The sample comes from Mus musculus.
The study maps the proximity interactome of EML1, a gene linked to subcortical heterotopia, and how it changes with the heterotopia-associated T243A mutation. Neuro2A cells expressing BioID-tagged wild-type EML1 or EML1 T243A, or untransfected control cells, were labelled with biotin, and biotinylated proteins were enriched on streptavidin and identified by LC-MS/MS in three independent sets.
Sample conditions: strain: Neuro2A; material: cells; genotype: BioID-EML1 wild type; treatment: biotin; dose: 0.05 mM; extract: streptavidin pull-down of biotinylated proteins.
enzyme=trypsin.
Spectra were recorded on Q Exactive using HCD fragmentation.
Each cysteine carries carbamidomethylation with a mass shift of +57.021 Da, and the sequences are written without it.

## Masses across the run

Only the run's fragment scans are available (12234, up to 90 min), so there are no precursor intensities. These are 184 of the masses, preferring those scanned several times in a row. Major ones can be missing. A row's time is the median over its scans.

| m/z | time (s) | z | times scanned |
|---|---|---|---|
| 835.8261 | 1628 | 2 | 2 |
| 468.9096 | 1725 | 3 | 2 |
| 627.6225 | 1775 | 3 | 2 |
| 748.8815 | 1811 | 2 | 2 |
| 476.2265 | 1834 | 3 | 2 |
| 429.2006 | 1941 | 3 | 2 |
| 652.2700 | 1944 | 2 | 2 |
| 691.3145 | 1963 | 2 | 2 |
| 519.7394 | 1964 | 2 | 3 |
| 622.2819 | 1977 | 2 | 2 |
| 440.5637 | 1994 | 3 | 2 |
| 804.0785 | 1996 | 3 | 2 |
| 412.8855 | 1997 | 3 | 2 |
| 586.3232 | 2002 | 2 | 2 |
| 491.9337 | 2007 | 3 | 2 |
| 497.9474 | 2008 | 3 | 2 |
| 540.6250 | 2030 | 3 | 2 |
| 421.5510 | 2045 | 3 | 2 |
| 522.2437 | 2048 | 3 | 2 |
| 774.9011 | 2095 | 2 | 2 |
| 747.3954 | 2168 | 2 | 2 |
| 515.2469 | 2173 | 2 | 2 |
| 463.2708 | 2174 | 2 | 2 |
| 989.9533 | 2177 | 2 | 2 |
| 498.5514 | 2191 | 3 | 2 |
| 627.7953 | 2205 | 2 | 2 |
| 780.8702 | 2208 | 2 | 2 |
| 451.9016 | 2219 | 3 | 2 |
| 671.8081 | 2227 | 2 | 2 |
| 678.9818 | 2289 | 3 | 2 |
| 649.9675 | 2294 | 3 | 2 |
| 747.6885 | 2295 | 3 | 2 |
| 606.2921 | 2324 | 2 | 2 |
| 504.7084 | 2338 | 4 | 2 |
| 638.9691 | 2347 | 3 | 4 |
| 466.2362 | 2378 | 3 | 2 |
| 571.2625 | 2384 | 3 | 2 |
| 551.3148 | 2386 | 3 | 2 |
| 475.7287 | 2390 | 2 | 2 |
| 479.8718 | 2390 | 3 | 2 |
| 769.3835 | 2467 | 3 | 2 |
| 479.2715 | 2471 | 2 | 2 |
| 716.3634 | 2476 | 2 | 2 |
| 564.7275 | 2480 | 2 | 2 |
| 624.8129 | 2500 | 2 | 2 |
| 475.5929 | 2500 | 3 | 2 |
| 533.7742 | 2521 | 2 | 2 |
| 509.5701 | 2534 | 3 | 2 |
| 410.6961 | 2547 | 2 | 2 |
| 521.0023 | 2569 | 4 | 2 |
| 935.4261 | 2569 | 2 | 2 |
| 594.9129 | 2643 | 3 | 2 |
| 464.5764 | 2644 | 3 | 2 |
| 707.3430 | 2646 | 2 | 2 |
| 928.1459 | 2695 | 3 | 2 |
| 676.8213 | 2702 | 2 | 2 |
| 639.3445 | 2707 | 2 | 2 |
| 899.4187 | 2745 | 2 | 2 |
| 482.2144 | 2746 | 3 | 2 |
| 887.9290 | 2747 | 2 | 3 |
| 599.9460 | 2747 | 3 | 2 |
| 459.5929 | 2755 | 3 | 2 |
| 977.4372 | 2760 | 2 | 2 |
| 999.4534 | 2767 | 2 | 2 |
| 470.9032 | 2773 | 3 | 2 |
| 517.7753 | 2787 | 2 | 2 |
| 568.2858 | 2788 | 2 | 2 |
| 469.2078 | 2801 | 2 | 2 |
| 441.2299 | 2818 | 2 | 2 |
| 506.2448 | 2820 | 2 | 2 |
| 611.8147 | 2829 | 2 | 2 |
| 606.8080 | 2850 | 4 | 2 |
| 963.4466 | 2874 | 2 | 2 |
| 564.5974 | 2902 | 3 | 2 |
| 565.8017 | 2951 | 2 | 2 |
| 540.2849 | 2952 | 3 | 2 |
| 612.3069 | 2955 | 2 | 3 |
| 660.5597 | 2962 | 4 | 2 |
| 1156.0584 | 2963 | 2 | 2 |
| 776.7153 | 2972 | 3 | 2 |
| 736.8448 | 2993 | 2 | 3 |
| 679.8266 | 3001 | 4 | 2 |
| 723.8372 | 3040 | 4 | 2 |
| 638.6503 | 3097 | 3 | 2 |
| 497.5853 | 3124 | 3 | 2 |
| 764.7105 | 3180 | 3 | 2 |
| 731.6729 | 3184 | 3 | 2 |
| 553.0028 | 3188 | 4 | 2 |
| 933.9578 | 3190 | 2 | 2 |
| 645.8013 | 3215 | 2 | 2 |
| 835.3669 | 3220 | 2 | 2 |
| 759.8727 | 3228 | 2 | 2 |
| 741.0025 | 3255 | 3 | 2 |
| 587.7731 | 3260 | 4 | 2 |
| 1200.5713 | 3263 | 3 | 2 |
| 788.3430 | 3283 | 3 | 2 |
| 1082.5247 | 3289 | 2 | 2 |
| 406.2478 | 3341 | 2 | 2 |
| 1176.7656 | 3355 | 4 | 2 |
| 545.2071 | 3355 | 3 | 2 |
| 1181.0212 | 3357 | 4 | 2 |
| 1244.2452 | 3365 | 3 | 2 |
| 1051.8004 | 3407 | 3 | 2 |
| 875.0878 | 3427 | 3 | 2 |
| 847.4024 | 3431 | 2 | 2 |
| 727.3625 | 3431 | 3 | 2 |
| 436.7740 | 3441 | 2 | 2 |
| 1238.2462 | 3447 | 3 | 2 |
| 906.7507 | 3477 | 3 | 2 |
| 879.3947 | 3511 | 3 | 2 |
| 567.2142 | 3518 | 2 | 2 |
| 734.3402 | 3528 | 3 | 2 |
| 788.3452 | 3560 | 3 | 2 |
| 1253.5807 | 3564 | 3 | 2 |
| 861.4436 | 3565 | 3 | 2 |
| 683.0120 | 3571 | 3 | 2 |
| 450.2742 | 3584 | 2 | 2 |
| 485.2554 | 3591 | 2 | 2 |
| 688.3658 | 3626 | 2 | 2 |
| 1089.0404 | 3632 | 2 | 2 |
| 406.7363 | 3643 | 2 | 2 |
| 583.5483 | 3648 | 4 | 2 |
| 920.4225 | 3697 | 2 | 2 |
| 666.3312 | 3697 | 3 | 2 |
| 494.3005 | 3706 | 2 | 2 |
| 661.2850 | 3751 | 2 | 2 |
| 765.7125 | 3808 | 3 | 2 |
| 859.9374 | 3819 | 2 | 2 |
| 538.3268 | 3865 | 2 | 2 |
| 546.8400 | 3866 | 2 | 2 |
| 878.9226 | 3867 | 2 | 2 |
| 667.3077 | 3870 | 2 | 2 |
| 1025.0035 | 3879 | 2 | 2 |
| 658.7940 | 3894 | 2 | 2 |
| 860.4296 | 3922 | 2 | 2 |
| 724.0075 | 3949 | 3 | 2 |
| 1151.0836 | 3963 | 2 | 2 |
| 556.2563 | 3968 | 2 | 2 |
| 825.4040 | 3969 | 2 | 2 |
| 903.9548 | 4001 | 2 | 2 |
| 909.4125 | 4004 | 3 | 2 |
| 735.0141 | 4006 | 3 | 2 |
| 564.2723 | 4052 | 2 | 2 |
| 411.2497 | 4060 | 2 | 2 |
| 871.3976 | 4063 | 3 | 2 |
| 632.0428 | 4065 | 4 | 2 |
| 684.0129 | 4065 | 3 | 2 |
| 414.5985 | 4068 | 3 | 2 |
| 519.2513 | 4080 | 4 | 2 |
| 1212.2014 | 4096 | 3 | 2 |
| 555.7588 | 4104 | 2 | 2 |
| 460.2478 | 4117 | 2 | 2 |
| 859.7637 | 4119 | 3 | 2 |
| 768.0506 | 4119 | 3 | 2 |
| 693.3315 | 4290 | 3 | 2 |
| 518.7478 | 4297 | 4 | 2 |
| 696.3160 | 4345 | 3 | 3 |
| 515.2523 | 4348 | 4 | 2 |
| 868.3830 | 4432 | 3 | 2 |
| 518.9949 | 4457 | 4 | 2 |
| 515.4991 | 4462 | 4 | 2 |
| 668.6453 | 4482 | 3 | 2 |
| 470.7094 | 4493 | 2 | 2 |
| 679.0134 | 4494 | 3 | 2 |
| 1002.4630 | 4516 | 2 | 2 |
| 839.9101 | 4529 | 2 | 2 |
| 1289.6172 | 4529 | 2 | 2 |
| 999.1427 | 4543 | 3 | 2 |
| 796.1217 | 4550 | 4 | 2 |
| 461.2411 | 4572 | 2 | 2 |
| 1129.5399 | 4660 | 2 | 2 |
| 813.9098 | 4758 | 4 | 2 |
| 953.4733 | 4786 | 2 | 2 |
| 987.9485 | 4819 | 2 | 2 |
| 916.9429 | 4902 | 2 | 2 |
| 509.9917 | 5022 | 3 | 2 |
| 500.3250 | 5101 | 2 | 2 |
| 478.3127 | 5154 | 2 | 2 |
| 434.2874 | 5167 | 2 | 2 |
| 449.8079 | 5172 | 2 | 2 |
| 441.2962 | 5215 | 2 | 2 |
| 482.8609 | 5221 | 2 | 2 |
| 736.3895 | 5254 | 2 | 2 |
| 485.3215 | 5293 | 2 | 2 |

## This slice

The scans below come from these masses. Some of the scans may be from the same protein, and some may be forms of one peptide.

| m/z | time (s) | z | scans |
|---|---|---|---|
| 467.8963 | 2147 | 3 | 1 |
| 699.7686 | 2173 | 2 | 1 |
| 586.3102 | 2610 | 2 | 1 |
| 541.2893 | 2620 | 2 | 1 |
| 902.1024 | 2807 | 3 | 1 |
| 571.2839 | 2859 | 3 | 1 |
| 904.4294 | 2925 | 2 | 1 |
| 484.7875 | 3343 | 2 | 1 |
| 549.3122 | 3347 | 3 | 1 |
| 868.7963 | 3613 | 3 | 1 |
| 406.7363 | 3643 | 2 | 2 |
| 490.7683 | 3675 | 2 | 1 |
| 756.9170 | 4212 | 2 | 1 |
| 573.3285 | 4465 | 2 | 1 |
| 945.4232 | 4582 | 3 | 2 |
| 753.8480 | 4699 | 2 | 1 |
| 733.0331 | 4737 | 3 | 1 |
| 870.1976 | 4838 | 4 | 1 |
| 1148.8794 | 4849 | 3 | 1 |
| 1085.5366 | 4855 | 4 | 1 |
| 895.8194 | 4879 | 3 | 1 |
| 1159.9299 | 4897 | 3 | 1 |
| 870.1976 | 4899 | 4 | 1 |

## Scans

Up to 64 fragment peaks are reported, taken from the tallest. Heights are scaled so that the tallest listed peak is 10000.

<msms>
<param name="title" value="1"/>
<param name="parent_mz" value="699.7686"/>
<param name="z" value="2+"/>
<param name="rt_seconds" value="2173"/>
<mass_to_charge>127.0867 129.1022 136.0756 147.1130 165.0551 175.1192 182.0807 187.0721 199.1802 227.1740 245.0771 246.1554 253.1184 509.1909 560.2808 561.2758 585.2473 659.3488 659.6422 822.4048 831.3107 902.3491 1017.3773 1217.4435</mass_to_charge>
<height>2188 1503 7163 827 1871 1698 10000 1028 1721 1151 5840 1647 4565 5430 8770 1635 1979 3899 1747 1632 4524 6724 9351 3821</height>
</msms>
Putative IDs:
- NSM(ox)HVDMADEAY, 0.90
- NSMH(ox)VDMADEAY, 0.05
Same sequence; the site is what is uncertain.
Protein: Methylcrotonoyl-CoA carboxylase subunit alpha, mitochondrial (Mccc1, Q99MR8)
Peak labels (first sequence):
136.08,immonium Y
182.08,y1
187.07,internal AD
245.08,internal DE
253.12,y2
509.19,b9++
585.25,b5
831.31,b7
902.35,b8
1017.38,b9
1217.44,b11

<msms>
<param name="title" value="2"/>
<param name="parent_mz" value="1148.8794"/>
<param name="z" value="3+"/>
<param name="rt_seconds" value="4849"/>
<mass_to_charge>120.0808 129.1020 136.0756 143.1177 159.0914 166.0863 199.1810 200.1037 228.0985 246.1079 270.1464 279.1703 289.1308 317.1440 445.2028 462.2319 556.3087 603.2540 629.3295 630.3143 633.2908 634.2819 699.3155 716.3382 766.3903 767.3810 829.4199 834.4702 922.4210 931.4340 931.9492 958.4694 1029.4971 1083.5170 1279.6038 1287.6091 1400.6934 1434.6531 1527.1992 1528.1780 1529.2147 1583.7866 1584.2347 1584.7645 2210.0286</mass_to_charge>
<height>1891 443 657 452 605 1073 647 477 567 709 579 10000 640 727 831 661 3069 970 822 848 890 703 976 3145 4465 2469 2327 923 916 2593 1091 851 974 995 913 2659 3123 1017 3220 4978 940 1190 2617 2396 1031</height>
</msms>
Putative IDs:
- SSAAQAIHPGYGFLSENMEFAELCKQEGIIF, 0.90
Protein: Methylcrotonoyl-CoA carboxylase subunit alpha, mitochondrial (Mccc1, Q99MR8)
Peak labels:
120.08,immonium F
136.08,immonium Y
166.09,y1
200.10,internal AQ
228.10,b3-H2O
246.11,b3
279.17,y2
289.13,internal CK
317.14,b4
445.20,b5
629.33,b7
766.39,b8
834.47,y7
922.42,b18-H2O++
931.43,b18++
1083.52,b11
1287.61,b13
1400.69,b14
1527.20,b28++
1583.79,y13

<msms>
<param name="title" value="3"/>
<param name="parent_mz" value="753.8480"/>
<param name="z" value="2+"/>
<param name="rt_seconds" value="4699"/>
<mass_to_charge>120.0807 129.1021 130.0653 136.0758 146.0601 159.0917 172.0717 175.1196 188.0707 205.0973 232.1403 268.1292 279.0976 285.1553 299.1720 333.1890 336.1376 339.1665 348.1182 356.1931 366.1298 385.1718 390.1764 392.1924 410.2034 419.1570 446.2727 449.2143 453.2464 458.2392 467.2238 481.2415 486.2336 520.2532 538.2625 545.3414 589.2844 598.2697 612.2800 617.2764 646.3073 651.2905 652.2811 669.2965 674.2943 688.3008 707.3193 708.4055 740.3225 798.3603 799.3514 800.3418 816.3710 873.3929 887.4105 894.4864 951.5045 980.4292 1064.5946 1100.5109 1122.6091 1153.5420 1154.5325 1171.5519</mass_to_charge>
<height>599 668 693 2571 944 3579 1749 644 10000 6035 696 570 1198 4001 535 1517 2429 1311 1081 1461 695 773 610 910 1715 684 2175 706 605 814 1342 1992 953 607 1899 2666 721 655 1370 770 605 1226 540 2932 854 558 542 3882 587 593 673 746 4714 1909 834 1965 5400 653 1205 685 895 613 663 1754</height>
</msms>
Putative IDs:
- NGIAFMGPPSQAMW, 0.99
Protein: Acetyl-CoA carboxylase 1 (Acaca, Q5SWU9)
Peak labels:
120.08,immonium F
159.09,immonium W
172.07,b2
205.10,y1
268.13,b3-NH3
285.16,b3
336.14,y2
339.17,b4-NH3
356.19,b4
410.20,internal PPSQ
481.24,internal PPSQA
486.23,b5-NH3
612.28,internal PPSQAM
617.28,b6-NH3
674.29,b7-NH3
798.36,y7-H2O
799.35,y7-NH3
816.37,y7
873.39,y8
1100.51,b11
1153.54,b12-H2O
1154.53,b12-NH3
1171.55,b12

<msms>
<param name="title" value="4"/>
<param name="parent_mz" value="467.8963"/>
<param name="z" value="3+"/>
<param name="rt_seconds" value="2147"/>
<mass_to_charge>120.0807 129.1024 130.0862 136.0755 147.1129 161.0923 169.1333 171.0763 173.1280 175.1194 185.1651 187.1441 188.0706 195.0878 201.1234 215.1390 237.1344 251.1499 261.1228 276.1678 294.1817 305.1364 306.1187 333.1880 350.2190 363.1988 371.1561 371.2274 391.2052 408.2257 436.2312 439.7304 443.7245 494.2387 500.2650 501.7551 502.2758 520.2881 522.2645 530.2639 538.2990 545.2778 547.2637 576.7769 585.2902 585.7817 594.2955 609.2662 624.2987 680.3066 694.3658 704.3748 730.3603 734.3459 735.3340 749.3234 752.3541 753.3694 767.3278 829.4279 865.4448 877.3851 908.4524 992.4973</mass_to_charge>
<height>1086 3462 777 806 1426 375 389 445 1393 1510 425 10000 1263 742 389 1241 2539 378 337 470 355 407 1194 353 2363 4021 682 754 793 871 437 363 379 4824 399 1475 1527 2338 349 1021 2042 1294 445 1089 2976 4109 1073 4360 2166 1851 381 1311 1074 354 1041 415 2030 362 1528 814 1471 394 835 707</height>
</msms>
Putative IDs:
- VHLSTPSADMSTR, 0.99
Protein: Methylcrotonoyl-CoA carboxylase subunit alpha, mitochondrial (Mccc1, Q99MR8)
Peak labels:
175.12,y1
237.13,b2
276.17,y2
305.14,y5++
350.22,b3
363.20,y3
371.16,internal PSAD
494.24,y4
520.29,b5-H2O
538.30,b5
609.27,y5
680.31,y6
704.37,b7-H2O
749.32,y7-H2O
767.33,y7
908.45,b9

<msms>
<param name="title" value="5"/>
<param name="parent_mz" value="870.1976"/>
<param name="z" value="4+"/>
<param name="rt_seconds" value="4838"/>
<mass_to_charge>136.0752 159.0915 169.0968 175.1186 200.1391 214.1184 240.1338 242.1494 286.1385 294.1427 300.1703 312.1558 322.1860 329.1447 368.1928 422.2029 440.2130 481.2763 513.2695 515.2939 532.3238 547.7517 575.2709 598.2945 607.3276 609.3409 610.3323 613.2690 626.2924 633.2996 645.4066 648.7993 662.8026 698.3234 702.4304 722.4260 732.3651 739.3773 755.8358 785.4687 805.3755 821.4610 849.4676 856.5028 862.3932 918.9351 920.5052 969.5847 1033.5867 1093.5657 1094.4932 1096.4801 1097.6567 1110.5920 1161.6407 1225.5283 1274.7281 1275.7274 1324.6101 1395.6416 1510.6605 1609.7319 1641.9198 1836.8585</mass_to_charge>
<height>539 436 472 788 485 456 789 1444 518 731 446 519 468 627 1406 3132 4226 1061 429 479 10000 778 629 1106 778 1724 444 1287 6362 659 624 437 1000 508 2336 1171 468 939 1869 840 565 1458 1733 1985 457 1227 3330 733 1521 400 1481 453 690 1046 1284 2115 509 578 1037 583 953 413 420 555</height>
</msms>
Putative IDs:
- LQVEHPCTEMVADVNLPAAQLQIAM(ox)GIPLFR, 0.99
Protein: Acetyl-CoA carboxylase 1 (Acaca, Q5SWU9)
Peak labels:
169.10,internal PA
175.12,y1
214.12,internal VN
240.13,internal PAA
242.15,b2
286.14,internal VAD
322.19,y2
329.14,internal DVN
368.19,internal PAAQ
481.28,internal PAAQL
515.29,y4-NH3
532.32,y4
547.75,b9++
607.33,b5
613.27,b10++
645.41,y5
662.80,b11++
698.32,b12++
702.43,y6
755.84,b13++
785.47,y7-CH4SO
805.38,b14++
821.46,y15++
849.47,y7
856.50,y8-CH4SO
862.39,b15++
918.94,b16++
920.51,y8
969.58,y9-CH4SO
1033.59,y9
1094.49,b9
1161.64,y10
1225.53,b10
1274.73,y11
1275.73,y11 isotope
1324.61,b11
1395.64,b12
1510.66,b13
1609.73,b14
1641.92,y15
1836.86,b16

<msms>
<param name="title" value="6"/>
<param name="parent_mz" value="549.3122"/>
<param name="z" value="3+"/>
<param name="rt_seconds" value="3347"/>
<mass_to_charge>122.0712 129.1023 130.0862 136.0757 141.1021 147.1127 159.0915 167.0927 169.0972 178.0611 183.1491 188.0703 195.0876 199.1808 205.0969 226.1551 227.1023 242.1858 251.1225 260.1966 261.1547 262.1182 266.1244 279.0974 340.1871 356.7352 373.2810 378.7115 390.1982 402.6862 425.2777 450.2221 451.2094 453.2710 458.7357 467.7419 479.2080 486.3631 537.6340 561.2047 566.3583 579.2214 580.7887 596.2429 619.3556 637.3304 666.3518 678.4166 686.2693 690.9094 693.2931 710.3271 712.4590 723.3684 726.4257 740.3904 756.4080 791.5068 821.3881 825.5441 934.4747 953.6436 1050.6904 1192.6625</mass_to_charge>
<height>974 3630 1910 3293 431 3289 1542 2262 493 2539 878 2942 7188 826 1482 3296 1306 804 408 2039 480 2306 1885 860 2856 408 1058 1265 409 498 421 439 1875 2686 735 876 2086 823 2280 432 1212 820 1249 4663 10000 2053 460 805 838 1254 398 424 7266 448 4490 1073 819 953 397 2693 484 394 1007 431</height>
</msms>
Putative IDs:
- GHASENPKLPELLLK, 0.99
Protein: Acetyl-CoA carboxylase 1 (Acaca, Q5SWU9)
Peak labels:
129.10,y1-H2O
130.09,y1-NH3
147.11,y1
167.09,a2
195.09,b2
226.16,internal PK
227.10,internal PE
242.19,y2-H2O
260.20,y2
266.12,b3
340.19,internal LPE
356.74,y6++
373.28,y3
402.69,b8-NH3++
453.27,internal LPEL
458.74,b9-H2O++
467.74,b9++
486.36,y4
566.36,internal PELLL
579.22,b6-NH3
580.79,b11++
596.24,b6
637.33,b12++
678.42,internal PKLPEL
690.91,y12++
693.29,b7
712.46,y6
726.43,y13++
821.39,b8
825.54,y7
934.47,b9
953.64,y8
1050.69,y9

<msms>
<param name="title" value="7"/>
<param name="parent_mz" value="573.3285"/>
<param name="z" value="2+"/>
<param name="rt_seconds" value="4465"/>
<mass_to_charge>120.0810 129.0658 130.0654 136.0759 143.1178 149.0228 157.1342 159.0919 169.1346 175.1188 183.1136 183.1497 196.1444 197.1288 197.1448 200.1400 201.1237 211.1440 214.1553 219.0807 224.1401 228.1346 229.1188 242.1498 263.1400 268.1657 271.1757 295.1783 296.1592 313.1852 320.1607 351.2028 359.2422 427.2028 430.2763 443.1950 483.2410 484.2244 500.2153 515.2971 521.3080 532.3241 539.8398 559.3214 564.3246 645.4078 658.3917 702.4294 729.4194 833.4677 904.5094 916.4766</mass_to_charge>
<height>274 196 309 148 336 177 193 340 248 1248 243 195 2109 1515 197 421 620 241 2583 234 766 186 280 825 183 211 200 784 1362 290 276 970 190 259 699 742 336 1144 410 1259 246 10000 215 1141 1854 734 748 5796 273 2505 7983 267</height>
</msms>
Against scan 5, the neutral mass is about 2332.12 Da lighter. Recurring here: scan 5's y1, y4, y5 and y6.
Putative IDs:
- QIAMGIPLFR, 0.99
Protein: Acetyl-CoA carboxylase 1 (Acaca, Q5SWU9)
Peak labels:
120.08,immonium F
175.12,y1
183.15,internal IP-CO
211.14,internal IP
214.16,a2
224.14,b2-H2O
242.15,b2
268.17,internal GIP
295.18,b3-H2O
296.16,b3-NH3
313.19,b3
427.20,b4-NH3
483.24,b5-H2O
484.22,b5-NH3
515.30,y4-NH3
532.32,y4
564.32,precursor-H2O++
645.41,y5
702.43,y6
833.47,y7
904.51,y8

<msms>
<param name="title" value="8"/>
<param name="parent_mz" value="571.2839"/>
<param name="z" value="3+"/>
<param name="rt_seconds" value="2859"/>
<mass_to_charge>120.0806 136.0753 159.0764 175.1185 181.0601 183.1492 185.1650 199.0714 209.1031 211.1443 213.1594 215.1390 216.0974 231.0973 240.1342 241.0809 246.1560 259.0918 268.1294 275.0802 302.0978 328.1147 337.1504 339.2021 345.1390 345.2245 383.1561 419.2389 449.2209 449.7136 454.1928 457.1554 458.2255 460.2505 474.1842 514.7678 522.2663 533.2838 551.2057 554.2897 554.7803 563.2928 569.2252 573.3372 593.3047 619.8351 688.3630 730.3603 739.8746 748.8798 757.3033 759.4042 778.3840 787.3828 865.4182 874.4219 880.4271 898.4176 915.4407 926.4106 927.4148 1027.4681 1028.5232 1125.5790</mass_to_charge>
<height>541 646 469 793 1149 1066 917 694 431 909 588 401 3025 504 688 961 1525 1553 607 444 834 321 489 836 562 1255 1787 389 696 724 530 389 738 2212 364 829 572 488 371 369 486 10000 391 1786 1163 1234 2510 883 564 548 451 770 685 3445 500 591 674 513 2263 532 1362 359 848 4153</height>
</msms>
Putative IDs:
- SQEEIPLQGHAFEAR, 0.99
Protein: Methylcrotonoyl-CoA carboxylase subunit alpha, mitochondrial (Mccc1, Q99MR8)
Peak labels:
120.08,immonium F
175.12,y1
183.15,internal IP-CO
199.07,b2-NH3
209.10,internal HA
211.14,internal IP
216.10,b2
231.10,internal EE-CO
241.08,internal EE-H2O
246.16,y2
259.09,internal EE
328.11,b3-NH3
339.20,internal PLQ
345.14,b3
449.22,y8-H2O++
449.71,y8-NH3++
457.16,b4-NH3
458.23,y8++
474.18,b4
514.77,y9++
522.27,y4
533.28,internal PLQGH
554.29,y10-H2O++
554.78,y10-NH3++
563.29,y10++
593.30,y5
619.84,y11++
730.36,y6
739.87,y13-H2O++
748.88,y13++
787.38,y7
898.42,y8-NH3
915.44,y8
1028.52,y9
1125.58,y10

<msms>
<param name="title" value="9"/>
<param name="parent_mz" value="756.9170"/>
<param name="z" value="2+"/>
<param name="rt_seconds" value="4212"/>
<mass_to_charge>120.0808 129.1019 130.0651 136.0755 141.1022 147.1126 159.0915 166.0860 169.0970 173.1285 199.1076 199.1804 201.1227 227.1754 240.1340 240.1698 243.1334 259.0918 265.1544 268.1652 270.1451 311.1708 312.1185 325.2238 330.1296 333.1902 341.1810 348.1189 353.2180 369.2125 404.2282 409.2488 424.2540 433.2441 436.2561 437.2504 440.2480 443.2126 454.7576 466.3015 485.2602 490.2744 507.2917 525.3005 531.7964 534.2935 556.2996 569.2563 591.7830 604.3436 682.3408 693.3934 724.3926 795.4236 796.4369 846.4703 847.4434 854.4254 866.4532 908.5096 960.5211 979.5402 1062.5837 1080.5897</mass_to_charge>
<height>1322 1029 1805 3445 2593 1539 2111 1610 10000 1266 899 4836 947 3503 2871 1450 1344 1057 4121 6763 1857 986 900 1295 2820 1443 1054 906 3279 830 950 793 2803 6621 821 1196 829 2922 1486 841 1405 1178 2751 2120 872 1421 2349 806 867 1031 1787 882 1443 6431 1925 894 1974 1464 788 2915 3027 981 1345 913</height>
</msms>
Putative IDs:
- IIEEAPAAIATPAVF, 0.99
Protein: Acetyl-CoA carboxylase 1 (Acaca, Q5SWU9)
Peak labels:
120.08,immonium F
166.09,y1
199.18,a2
227.18,b2
240.13,internal APA
265.15,y2
268.17,internal PAV
270.15,internal ATP
311.17,internal APAA
312.12,internal EEA-H2O
330.13,internal EEA
341.18,internal ATPA
353.22,internal PAAI
369.21,internal TPAV
424.25,internal PAAIA
433.24,y4
443.21,internal IEEA
485.26,b4
525.30,internal PAAIAT
534.29,y5
556.30,b5
724.39,b7
795.42,b8
908.51,b9
979.54,b10
1062.58,b11-H2O
1080.59,b11

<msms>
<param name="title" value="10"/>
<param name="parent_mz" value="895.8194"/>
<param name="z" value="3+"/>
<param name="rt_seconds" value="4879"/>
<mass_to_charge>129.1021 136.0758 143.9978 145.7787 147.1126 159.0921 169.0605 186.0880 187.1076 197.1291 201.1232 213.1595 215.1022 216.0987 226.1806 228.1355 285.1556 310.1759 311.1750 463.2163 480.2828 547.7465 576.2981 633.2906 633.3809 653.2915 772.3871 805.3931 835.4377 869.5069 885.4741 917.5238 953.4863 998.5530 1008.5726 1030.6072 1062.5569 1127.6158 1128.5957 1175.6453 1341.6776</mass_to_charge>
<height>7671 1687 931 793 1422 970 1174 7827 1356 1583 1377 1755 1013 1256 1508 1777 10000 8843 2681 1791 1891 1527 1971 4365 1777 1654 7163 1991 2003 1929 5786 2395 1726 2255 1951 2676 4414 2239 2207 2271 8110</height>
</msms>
Putative IDs:
- GQVLPAHTLLNTVDVELIYEGIKY, 0.90
Protein: Acetyl-CoA carboxylase 1 (Acaca, Q5SWU9)
Peak labels:
136.08,immonium Y
169.06,b2-NH3
186.09,b2
187.11,internal VD-CO
201.12,internal TV
213.16,internal VL
215.10,internal VD
216.10,internal NT
228.14,internal QV
285.16,b3
310.18,y2
463.22,internal IYEG
480.28,y4
772.39,y6
835.44,b16-H2O++
885.47,y7
917.52,b9
998.55,y8
1030.61,b10
1127.62,y9
1341.68,y11

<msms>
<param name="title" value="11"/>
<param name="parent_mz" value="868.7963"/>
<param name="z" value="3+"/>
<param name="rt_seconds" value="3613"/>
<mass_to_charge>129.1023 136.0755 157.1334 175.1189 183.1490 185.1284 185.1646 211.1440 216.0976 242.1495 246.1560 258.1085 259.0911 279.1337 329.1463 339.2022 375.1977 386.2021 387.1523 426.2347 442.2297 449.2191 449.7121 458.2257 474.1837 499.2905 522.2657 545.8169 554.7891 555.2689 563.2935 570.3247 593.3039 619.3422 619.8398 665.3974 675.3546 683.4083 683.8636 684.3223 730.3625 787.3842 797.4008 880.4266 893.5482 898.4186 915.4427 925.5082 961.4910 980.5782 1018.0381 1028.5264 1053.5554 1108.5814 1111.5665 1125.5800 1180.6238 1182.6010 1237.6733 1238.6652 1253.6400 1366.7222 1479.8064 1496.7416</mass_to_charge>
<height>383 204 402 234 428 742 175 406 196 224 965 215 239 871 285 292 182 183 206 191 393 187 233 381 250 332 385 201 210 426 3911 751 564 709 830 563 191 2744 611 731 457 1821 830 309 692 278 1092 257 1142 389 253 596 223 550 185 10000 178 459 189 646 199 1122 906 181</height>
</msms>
Relative to scan 8, the neutral mass is about 892.54 Da heavier. Shared peaks include scan 8's y6, y7, y8, y8++, y9, y10, y10++ and y11++. Moved by the same mass: that scan's b3 to 1237.67 (b12 here), b4 to 1366.72 (b13 here).
Putative IDs:
- IAAGEKIPLSQEEIPLQGHAFEAR, 0.99
Protein: Methylcrotonoyl-CoA carboxylase subunit alpha, mitochondrial (Mccc1, Q99MR8)
Peak labels:
157.13,a2
175.12,y1
183.15,internal IP-CO
185.13,b2
211.14,internal IP
216.10,internal SQ
242.15,internal LQ
246.16,y2
258.11,internal QE
259.09,internal EE
329.15,internal AAGE
339.20,internal PLQ
375.20,y3
386.20,internal AGEK
387.15,internal QEE
426.23,internal PLSQ
442.23,b5
449.22,y8-H2O++
449.71,y8-NH3++
458.23,y8++
474.18,internal SQEE
522.27,y4
545.82,b11-H2O++
563.29,y10++
570.32,b6
593.30,y5
619.34,b12++
619.84,y11++
665.40,b7-H2O
675.35,b13-NH3++
683.41,b7
683.86,b13++
684.32,internal PLSQEE
730.36,y6
787.38,y7
893.55,b9
898.42,y8-NH3
915.44,y8
961.49,y17++
980.58,b10
1018.04,y18++
1028.53,y9
1125.58,y10
1237.67,b12
1238.67,y11
1366.72,b13
1479.81,b14
1496.74,y13

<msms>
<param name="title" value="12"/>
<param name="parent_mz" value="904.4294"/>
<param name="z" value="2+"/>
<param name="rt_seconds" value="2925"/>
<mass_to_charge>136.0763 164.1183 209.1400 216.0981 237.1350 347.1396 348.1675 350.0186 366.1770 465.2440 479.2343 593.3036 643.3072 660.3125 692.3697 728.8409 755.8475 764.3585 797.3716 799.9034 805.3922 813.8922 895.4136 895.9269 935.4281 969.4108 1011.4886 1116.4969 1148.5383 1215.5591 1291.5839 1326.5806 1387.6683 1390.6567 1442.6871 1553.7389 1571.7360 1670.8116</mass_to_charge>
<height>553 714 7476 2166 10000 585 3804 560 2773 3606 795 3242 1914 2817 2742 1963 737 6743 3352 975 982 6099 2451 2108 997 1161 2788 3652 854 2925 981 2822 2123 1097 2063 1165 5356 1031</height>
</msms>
Putative IDs:
- HVEVQVFGDHHGNAVY, 0.99
Protein: Methylcrotonoyl-CoA carboxylase subunit alpha, mitochondrial (Mccc1, Q99MR8)
Peak labels:
136.08,immonium Y
209.14,a2
237.14,b2
348.17,b3-H2O
366.18,b3
465.24,b4
593.30,b5
643.31,b11++
660.31,y6
692.37,b6
728.84,b13++
755.85,b14-NH3++
764.36,b14++
797.37,y7
805.39,b15-NH3++
813.89,b15++
895.41,precursor-H2O++
895.93,precursor-NH3++
969.41,y9
1011.49,b9
1116.50,y10
1148.54,b10
1215.56,y11
1326.58,y12-NH3
1442.69,y13
1553.74,y14-H2O
1571.74,y14
1670.81,y15

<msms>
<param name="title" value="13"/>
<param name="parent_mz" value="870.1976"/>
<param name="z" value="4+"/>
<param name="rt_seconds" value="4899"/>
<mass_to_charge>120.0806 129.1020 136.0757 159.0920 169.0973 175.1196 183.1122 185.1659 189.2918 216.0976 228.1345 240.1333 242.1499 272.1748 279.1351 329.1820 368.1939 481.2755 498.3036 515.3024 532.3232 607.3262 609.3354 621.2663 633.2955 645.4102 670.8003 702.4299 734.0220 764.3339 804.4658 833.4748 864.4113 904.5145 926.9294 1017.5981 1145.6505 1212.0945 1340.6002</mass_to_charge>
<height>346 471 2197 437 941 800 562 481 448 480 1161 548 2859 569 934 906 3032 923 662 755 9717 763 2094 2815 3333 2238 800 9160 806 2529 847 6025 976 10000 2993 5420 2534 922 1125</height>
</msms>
The same precursor as scan 5. A modification may sit on another residue here, which would move the fragments between the two sites. Shared peaks include scan 5's b2, b5, y1, y4, y5 and y6.
Putative IDs:
- LQVEHPCTEM(ox)VADVNLPAAQLQIAMGIPLFR, 0.90
Protein: Acetyl-CoA carboxylase 1 (Acaca, Q5SWU9)
Peak labels:
120.08,immonium F
169.10,internal PA
175.12,y1
228.13,internal QV
240.13,internal PAA
242.15,b2
368.19,internal PAAQ
481.28,internal PAAQL
515.30,y4-NH3
532.32,y4
607.33,b5
609.34,internal PAAQLQ
621.27,b10++
645.41,y5
670.80,b11++
702.43,y6
833.47,y7
864.41,b7
904.51,y8
926.93,b16++
1017.60,y9
1145.65,y10
1340.60,b11

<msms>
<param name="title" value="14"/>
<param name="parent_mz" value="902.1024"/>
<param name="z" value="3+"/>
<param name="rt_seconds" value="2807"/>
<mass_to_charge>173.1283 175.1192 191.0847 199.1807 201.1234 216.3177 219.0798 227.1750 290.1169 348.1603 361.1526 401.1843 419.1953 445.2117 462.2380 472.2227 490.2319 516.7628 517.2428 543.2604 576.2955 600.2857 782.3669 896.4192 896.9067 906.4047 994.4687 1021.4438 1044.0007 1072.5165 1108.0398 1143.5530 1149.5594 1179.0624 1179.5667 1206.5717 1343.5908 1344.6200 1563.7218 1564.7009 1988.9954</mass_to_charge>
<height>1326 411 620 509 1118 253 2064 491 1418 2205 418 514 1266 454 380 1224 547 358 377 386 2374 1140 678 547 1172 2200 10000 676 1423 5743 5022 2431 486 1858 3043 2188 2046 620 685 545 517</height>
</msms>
Putative IDs:
- SIM(ox)AAAGVPVVEGYHGKDQSDQCLR, 0.99
Protein: Methylcrotonoyl-CoA carboxylase subunit alpha, mitochondrial (Mccc1, Q99MR8)
Peak labels:
173.13,a2
175.12,y1
191.08,internal M(ox)A-CO
201.12,b2
219.08,internal M(ox)A
290.12,internal M(ox)AA
348.16,b3
361.15,internal M(ox)AAA
401.18,b4-H2O
419.20,b4
462.24,a5
472.22,b5-H2O
490.23,b5
543.26,b6-H2O
576.30,y4
600.29,b7-H2O
782.37,y13++
896.42,y15++
906.40,y7
994.47,y17++
1021.44,y8
1044.00,y18++
1072.52,y19++
1108.04,y20++
1143.55,y21++
1179.06,y22++
1179.57,y22++ isotope
1206.57,y10
1343.59,y11
1563.72,y13

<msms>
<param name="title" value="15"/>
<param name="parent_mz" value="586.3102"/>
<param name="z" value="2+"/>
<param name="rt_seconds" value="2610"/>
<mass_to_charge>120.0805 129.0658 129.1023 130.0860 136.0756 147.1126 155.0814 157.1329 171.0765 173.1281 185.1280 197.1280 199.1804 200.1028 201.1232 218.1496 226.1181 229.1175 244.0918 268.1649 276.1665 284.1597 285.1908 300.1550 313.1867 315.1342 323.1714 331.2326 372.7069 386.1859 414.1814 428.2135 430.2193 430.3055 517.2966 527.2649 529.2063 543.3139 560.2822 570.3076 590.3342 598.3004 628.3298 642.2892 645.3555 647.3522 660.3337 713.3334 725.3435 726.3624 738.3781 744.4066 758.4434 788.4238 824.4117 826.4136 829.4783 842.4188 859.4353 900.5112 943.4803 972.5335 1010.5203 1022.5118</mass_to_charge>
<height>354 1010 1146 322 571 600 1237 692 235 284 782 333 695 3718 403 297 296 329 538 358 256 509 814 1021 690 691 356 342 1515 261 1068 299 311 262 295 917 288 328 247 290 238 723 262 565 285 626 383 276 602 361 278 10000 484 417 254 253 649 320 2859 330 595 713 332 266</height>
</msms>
Putative IDs:
- GAALDPGCVIAK, 0.99
Protein: Acetyl-CoA carboxylase 1 (Acaca, Q5SWU9)
Peak labels:
129.07,b2
129.10,y1-H2O
130.09,y1-NH3
147.11,y1
155.08,internal PG
157.13,internal AL-CO
185.13,internal AL
200.10,b3
201.12,y2-NH3
218.15,y2
229.12,internal LD
285.19,a4
300.16,internal ALD
313.19,b4
331.23,y3
372.71,y7++
414.18,internal PGCV
428.21,b5
430.22,y8++
430.31,y4
527.26,internal PGCVI
590.33,y5
598.30,internal PGCVIA
647.35,y6
744.41,y7
859.44,y8

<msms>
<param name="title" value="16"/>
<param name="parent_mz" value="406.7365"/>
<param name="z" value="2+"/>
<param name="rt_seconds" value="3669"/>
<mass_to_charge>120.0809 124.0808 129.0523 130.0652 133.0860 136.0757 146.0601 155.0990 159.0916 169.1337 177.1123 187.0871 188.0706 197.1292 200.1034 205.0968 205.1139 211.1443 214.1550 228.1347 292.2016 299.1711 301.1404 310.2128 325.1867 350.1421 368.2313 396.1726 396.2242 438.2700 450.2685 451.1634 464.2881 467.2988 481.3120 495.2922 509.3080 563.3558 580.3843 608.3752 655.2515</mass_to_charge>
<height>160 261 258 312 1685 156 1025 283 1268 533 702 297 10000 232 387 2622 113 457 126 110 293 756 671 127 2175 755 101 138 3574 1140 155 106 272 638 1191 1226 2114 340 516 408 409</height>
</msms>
Putative IDs:
- IPVQAVW, 0.95
Protein: Acetyl-CoA carboxylase 1 (Acaca, Q5SWU9) (or a close relative)
Peak labels:
159.09,immonium W
187.09,y1-H2O
205.10,y1
211.14,b2
292.20,b3-H2O
299.17,internal VQA
310.21,b3
325.19,internal PVQ
396.22,internal PVQA
438.27,b4
481.31,a5
495.29,internal PVQAV
509.31,b5
580.38,a6
608.38,b6

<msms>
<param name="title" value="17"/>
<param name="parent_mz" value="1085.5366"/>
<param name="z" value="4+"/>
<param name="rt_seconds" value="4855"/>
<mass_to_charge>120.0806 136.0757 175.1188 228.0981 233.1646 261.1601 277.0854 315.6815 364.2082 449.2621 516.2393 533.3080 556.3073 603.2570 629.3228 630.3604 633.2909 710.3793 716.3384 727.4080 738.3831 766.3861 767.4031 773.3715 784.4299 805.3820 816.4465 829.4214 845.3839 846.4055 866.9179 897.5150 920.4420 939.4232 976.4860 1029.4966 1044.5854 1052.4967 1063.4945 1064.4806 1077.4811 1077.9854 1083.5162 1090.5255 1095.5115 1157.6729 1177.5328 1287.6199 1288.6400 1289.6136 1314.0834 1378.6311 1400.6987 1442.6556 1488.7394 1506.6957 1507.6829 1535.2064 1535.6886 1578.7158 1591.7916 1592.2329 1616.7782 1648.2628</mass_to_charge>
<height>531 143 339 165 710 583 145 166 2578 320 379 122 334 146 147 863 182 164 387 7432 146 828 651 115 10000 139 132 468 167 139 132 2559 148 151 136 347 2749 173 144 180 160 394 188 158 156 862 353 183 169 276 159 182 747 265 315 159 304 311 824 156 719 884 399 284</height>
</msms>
Compared with scan 2, the neutral mass is about 894.50 Da heavier. Recurring here: that scan's b7, b8, b11, b13 and b14.
Putative IDs:
- SSAAQAIHPGYGFLSENM(ox)EFAELCKQEGIIFIGPPSSAIR, 0.99
Protein: Methylcrotonoyl-CoA carboxylase subunit alpha, mitochondrial (Mccc1, Q99MR8)
Peak labels:
120.08,immonium F
136.08,immonium Y
175.12,y1
228.10,b3-H2O
233.16,internal FL-CO
261.16,internal FL
277.09,internal M(ox)E
315.68,y6++
364.21,y7++
449.26,y9++
516.24,b6
533.31,y5
629.32,b7
630.36,y6
710.38,y7-NH3
727.41,y7
766.39,b8
767.40,y8-NH3
784.43,y8
846.41,b9-NH3
897.52,y9
920.44,b10
939.42,b18++
1044.59,y10
1077.48,b20++
1077.99,b20++ isotope
1083.52,b11
1157.67,y11
1177.53,b22++
1287.62,b13
1314.08,b24++
1400.70,b14
1506.70,b27++
1535.21,b28++
1591.79,y28-NH3++
1616.78,b16
1648.26,b30++

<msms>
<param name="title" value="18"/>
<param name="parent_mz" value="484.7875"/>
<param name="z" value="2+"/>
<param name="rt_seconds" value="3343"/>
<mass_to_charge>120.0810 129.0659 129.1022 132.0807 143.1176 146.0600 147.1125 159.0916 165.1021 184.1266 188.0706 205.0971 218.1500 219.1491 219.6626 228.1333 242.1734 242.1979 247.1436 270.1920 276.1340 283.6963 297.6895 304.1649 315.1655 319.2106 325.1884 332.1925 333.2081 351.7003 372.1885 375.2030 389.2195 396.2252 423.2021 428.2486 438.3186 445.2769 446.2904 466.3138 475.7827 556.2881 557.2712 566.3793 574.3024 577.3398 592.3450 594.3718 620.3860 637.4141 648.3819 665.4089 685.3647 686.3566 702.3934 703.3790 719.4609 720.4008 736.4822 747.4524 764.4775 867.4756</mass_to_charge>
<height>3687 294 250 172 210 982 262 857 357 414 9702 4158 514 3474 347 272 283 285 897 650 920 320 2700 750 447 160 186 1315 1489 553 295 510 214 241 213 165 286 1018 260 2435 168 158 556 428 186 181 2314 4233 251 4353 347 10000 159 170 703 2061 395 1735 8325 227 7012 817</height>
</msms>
Compared with scan 16, the neutral mass is about 156.10 Da heavier. Recurring here: scan 16's y1. Shifted by that mass: scan 16's b3 to 466.31 (b4 here), b4 to 594.37 (b5 here), b5 to 665.41 (b6 here), b6 to 764.48 (b7 here).
Putative IDs:
- RIPVQAVW, 0.98
Protein: Acetyl-CoA carboxylase 1 (Acaca, Q5SWU9) (or a close relative)
Peak labels:
159.09,immonium W
205.10,y1
228.13,internal VQ
242.20,a2
270.19,b2
297.69,b5++
304.16,y2
325.19,internal PVQ
333.21,b6++
375.20,y3
396.23,internal PVQA
438.32,a4
466.31,b4
475.78,precursor-H2O++
566.38,a5
577.34,b5-NH3
594.37,b5
637.41,a6
648.38,b6-NH3
665.41,b6
736.48,a7
747.45,b7-NH3
764.48,b7

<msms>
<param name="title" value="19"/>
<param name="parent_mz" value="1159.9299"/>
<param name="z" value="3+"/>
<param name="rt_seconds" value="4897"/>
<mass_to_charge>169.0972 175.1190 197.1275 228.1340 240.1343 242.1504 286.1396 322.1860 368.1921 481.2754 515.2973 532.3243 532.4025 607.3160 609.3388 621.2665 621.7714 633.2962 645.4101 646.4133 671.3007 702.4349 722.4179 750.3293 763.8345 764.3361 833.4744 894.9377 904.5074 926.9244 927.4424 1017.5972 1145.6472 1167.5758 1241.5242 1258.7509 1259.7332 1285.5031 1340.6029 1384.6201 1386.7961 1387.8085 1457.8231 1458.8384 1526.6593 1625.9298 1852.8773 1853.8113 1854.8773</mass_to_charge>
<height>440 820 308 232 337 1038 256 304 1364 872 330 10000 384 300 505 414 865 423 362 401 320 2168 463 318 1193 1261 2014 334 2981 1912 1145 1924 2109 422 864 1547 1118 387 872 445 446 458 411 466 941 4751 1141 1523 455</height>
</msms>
Same neutral mass as scan 5, in a different charge state. A modification may sit on another residue here, which would move the fragments between the two sites. Recurring here: that scan's b2, b5, y1, y2, y4, y5 and y6.
Putative IDs:
- LQVEHPCTEM(ox)VADVNLPAAQLQIAMGIPLFR, 0.99
Protein: Acetyl-CoA carboxylase 1 (Acaca, Q5SWU9)
Peak labels:
169.10,internal PA
175.12,y1
228.13,internal QV
240.13,internal PAA
242.15,b2
286.14,internal VAD
322.19,y2
368.19,internal PAAQ
481.28,internal PAAQL
515.30,y4-NH3
532.32,y4
607.32,b5
609.34,internal PAAQLQ
621.27,b10++
645.41,y5
702.43,y6
763.83,b13++
764.34,b13++ isotope
833.47,y7
904.51,y8
926.92,b16++
1017.60,y9
1145.65,y10
1241.52,b10
1258.75,y11
1340.60,b11
1386.80,y12
1387.81,y12 isotope
1457.82,y13
1458.84,y13 isotope
1526.66,b13
1625.93,y15
1852.88,b16

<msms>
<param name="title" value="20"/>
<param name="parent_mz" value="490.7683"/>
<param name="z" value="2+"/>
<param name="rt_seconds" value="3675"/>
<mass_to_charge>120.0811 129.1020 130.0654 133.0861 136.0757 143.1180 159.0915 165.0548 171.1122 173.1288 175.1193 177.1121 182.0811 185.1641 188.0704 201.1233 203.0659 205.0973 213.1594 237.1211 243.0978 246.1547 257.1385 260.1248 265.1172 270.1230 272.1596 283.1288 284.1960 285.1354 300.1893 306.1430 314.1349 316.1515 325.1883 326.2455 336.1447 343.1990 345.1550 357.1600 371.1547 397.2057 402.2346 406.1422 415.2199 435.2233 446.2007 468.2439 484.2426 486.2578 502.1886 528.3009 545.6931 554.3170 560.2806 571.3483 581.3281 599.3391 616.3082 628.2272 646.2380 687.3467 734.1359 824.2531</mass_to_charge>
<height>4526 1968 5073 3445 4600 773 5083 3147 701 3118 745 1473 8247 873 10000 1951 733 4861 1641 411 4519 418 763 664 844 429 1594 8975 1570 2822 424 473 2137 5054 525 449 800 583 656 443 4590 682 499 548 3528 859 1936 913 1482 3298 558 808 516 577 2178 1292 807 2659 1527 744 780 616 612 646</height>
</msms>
Putative IDs:
- SDIVIAVTY, 0.99
Protein: Methylcrotonoyl-CoA carboxylase subunit alpha, mitochondrial (Mccc1, Q99MR8)
Peak labels:
136.08,immonium Y
182.08,y1
203.07,b2
265.12,y2-H2O
272.16,internal AVT
283.13,y2
284.20,internal VIA
316.15,b3
326.25,internal IVI
397.21,b4-H2O
415.22,b4
435.22,y4-H2O
528.30,b5
571.35,a6
581.33,b6-H2O
599.34,b6

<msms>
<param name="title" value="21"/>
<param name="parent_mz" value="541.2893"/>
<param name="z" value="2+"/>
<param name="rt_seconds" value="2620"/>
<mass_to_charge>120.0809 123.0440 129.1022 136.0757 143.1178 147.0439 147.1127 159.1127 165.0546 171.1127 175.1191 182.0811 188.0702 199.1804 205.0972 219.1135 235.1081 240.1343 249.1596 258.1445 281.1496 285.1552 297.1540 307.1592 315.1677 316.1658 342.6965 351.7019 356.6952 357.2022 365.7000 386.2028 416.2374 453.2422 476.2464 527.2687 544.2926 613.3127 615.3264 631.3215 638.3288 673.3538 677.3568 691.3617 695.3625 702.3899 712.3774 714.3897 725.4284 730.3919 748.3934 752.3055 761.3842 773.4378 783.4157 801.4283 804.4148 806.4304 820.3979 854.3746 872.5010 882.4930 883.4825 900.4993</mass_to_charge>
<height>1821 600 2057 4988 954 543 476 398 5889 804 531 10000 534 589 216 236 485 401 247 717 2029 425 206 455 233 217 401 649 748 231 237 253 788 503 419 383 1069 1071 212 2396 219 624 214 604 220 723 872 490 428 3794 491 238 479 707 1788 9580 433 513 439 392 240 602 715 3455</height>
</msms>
Putative IDs:
- KMGVQSVAVY, 0.99
Protein: Methylcrotonoyl-CoA carboxylase subunit alpha, mitochondrial (Mccc1, Q99MR8)
Peak labels:
136.08,immonium Y
143.12,internal VA-CO
171.11,internal VA
182.08,y1
240.13,internal SVA-H2O
258.14,internal SVA
281.15,y2
285.16,internal GVQ
297.15,internal VQS-H2O
307.16,b6-H2O++
315.17,internal VQS
316.17,b6++
356.70,b7-H2O++
365.70,b7++
386.20,internal QSVA
416.24,b4
527.27,b5-NH3
544.29,b5
613.31,b6-H2O
631.32,b6
712.38,b7-H2O
730.39,b7
748.39,y7-NH3
773.44,a8
783.42,b8-H2O
801.43,b8
872.50,a9
882.49,b9-H2O
900.50,b9

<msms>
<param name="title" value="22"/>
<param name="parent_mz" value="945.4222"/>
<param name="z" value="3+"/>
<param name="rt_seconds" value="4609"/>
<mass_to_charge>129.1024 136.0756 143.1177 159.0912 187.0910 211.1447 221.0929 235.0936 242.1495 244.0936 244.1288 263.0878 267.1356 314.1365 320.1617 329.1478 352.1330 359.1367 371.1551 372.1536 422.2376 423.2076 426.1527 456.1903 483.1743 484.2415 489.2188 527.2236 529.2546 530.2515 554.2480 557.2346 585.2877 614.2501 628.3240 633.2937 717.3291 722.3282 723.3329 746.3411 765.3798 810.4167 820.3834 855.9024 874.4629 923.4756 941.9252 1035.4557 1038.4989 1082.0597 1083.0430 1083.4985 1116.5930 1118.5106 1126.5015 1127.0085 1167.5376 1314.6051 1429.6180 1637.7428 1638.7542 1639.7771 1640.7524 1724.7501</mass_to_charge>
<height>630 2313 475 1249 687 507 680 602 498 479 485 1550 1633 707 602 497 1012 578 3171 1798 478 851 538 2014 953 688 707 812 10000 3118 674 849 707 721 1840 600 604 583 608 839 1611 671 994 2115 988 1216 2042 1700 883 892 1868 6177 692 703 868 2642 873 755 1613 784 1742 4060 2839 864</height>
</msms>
Putative IDs:
- MMYGVSPWGDAPIDFEN(deam)SAHVPCPR, 0.85
Protein: Acetyl-CoA carboxylase 1 (Acaca, Q5SWU9)
Peak labels:
136.08,immonium Y
159.09,immonium W
211.14,internal PI
221.09,internal YG
235.09,a2
244.09,internal GDA
244.13,internal GVS
263.09,b2
320.16,internal YGV
352.13,internal MYG
359.14,internal WGD
426.15,b3
456.19,internal PWGD
483.17,b4
527.22,internal PWGDA
529.25,y4
628.32,y5
765.38,y6
820.38,y14++
855.90,y15++
941.93,y17++
1038.50,y9
1083.50,y19++
1118.51,y20-NH3++
1127.01,y20++
1167.54,y10
1314.61,y11
1429.62,y12
1639.78,y14

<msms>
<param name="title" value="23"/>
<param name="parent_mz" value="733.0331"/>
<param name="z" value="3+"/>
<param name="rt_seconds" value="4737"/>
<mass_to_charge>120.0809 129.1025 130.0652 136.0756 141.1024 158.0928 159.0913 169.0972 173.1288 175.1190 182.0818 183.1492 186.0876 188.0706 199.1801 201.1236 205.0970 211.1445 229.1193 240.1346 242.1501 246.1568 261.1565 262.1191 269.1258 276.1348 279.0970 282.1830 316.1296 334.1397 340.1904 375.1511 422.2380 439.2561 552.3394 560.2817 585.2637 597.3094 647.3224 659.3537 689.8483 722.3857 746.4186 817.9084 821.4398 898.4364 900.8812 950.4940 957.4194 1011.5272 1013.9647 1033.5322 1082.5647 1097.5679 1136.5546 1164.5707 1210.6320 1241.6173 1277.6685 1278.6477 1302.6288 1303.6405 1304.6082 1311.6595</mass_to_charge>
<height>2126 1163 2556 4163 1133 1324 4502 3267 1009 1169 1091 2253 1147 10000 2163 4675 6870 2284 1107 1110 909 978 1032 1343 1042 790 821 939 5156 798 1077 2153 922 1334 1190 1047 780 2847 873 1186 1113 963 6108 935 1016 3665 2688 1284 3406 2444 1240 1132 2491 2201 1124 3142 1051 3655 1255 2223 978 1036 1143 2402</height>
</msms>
Putative IDs:
- LQVEHPVTEMITGTDLVEW, 0.90
Protein: Methylcrotonoyl-CoA carboxylase subunit alpha, mitochondrial (Mccc1, Q99MR8)
Peak labels:
159.09,immonium W
205.10,y1
242.15,b2
316.13,y2-H2O
334.14,y2
1033.53,b9
1164.57,b10

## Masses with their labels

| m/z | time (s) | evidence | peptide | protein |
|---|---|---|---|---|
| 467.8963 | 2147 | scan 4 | VHLSTPSADMSTR | Mccc1 |
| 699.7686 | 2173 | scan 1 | NSM(ox)HVDMADEAY (site uncertain) | Mccc1 |
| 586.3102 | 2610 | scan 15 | GAALDPGCVIAK | Acaca |
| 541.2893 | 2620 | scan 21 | KMGVQSVAVY | Mccc1 |
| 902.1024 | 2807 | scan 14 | SIM(ox)AAAGVPVVEGYHGKDQSDQCLR | Mccc1 |
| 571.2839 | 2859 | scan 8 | SQEEIPLQGHAFEAR | Mccc1 |
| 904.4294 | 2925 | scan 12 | HVEVQVFGDHHGNAVY | Mccc1 |
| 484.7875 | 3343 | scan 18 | RIPVQAVW | Acaca (or a close relative) |
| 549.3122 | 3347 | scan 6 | GHASENPKLPELLLK | Acaca |
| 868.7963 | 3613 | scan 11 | IAAGEKIPLSQEEIPLQGHAFEAR | Mccc1 |
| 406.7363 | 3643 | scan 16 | IPVQAVW | Acaca (or a close relative) |
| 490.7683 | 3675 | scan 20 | SDIVIAVTY | Mccc1 |
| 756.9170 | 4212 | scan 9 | IIEEAPAAIATPAVF | Acaca |
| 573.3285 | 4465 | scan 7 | QIAMGIPLFR | Acaca |
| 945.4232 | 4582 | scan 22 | MMYGVSPWGDAPIDFEN(deam)SAHVPCPR | Acaca |
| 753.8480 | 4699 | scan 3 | NGIAFMGPPSQAMW | Acaca |
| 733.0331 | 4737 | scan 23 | LQVEHPVTEMITGTDLVEW | Mccc1 |
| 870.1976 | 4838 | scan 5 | LQVEHPCTEMVADVNLPAAQLQIAM(ox)GIPLFR | Acaca |
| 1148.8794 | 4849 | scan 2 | SSAAQAIHPGYGFLSENMEFAELCKQEGIIF | Mccc1 |
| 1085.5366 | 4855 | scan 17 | SSAAQAIHPGYGFLSENM(ox)EFAELCKQEGIIFIGPPSSAIR | Mccc1 |
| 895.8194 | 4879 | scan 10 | GQVLPAHTLLNTVDVELIYEGIKY | Acaca |
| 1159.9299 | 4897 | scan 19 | LQVEHPCTEM(ox)VADVNLPAAQLQIAMGIPLFR | Acaca |
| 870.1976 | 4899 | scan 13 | LQVEHPCTEM(ox)VADVNLPAAQLQIAMGIPLFR | Acaca |

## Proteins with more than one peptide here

- Scans 1, 2, 4, 8, 11, 12, 14, 17, 20, 21 and 23: 11 peptides of Methylcrotonoyl-CoA carboxylase subunit alpha, mitochondrial (Mccc1, Q99MR8). These scans cover residues 66-75, 81-92, 115-154, 164-188, 251-266, 336-354, 358-381, 399-411 and 556-564 of its 717 residues.
- Scans 3, 5, 6, 7, 9, 10, 13, 15, 16, 18, 19 and 22: 10 peptides of Acetyl-CoA carboxylase 1 (Acaca, Q5SWU9). These scans cover residues 198-205, 209-237, 386-400, 441-471, 477-501, 657-680 and 805-816 of its 2345 residues. 2 of the peptides could also come from a close relative.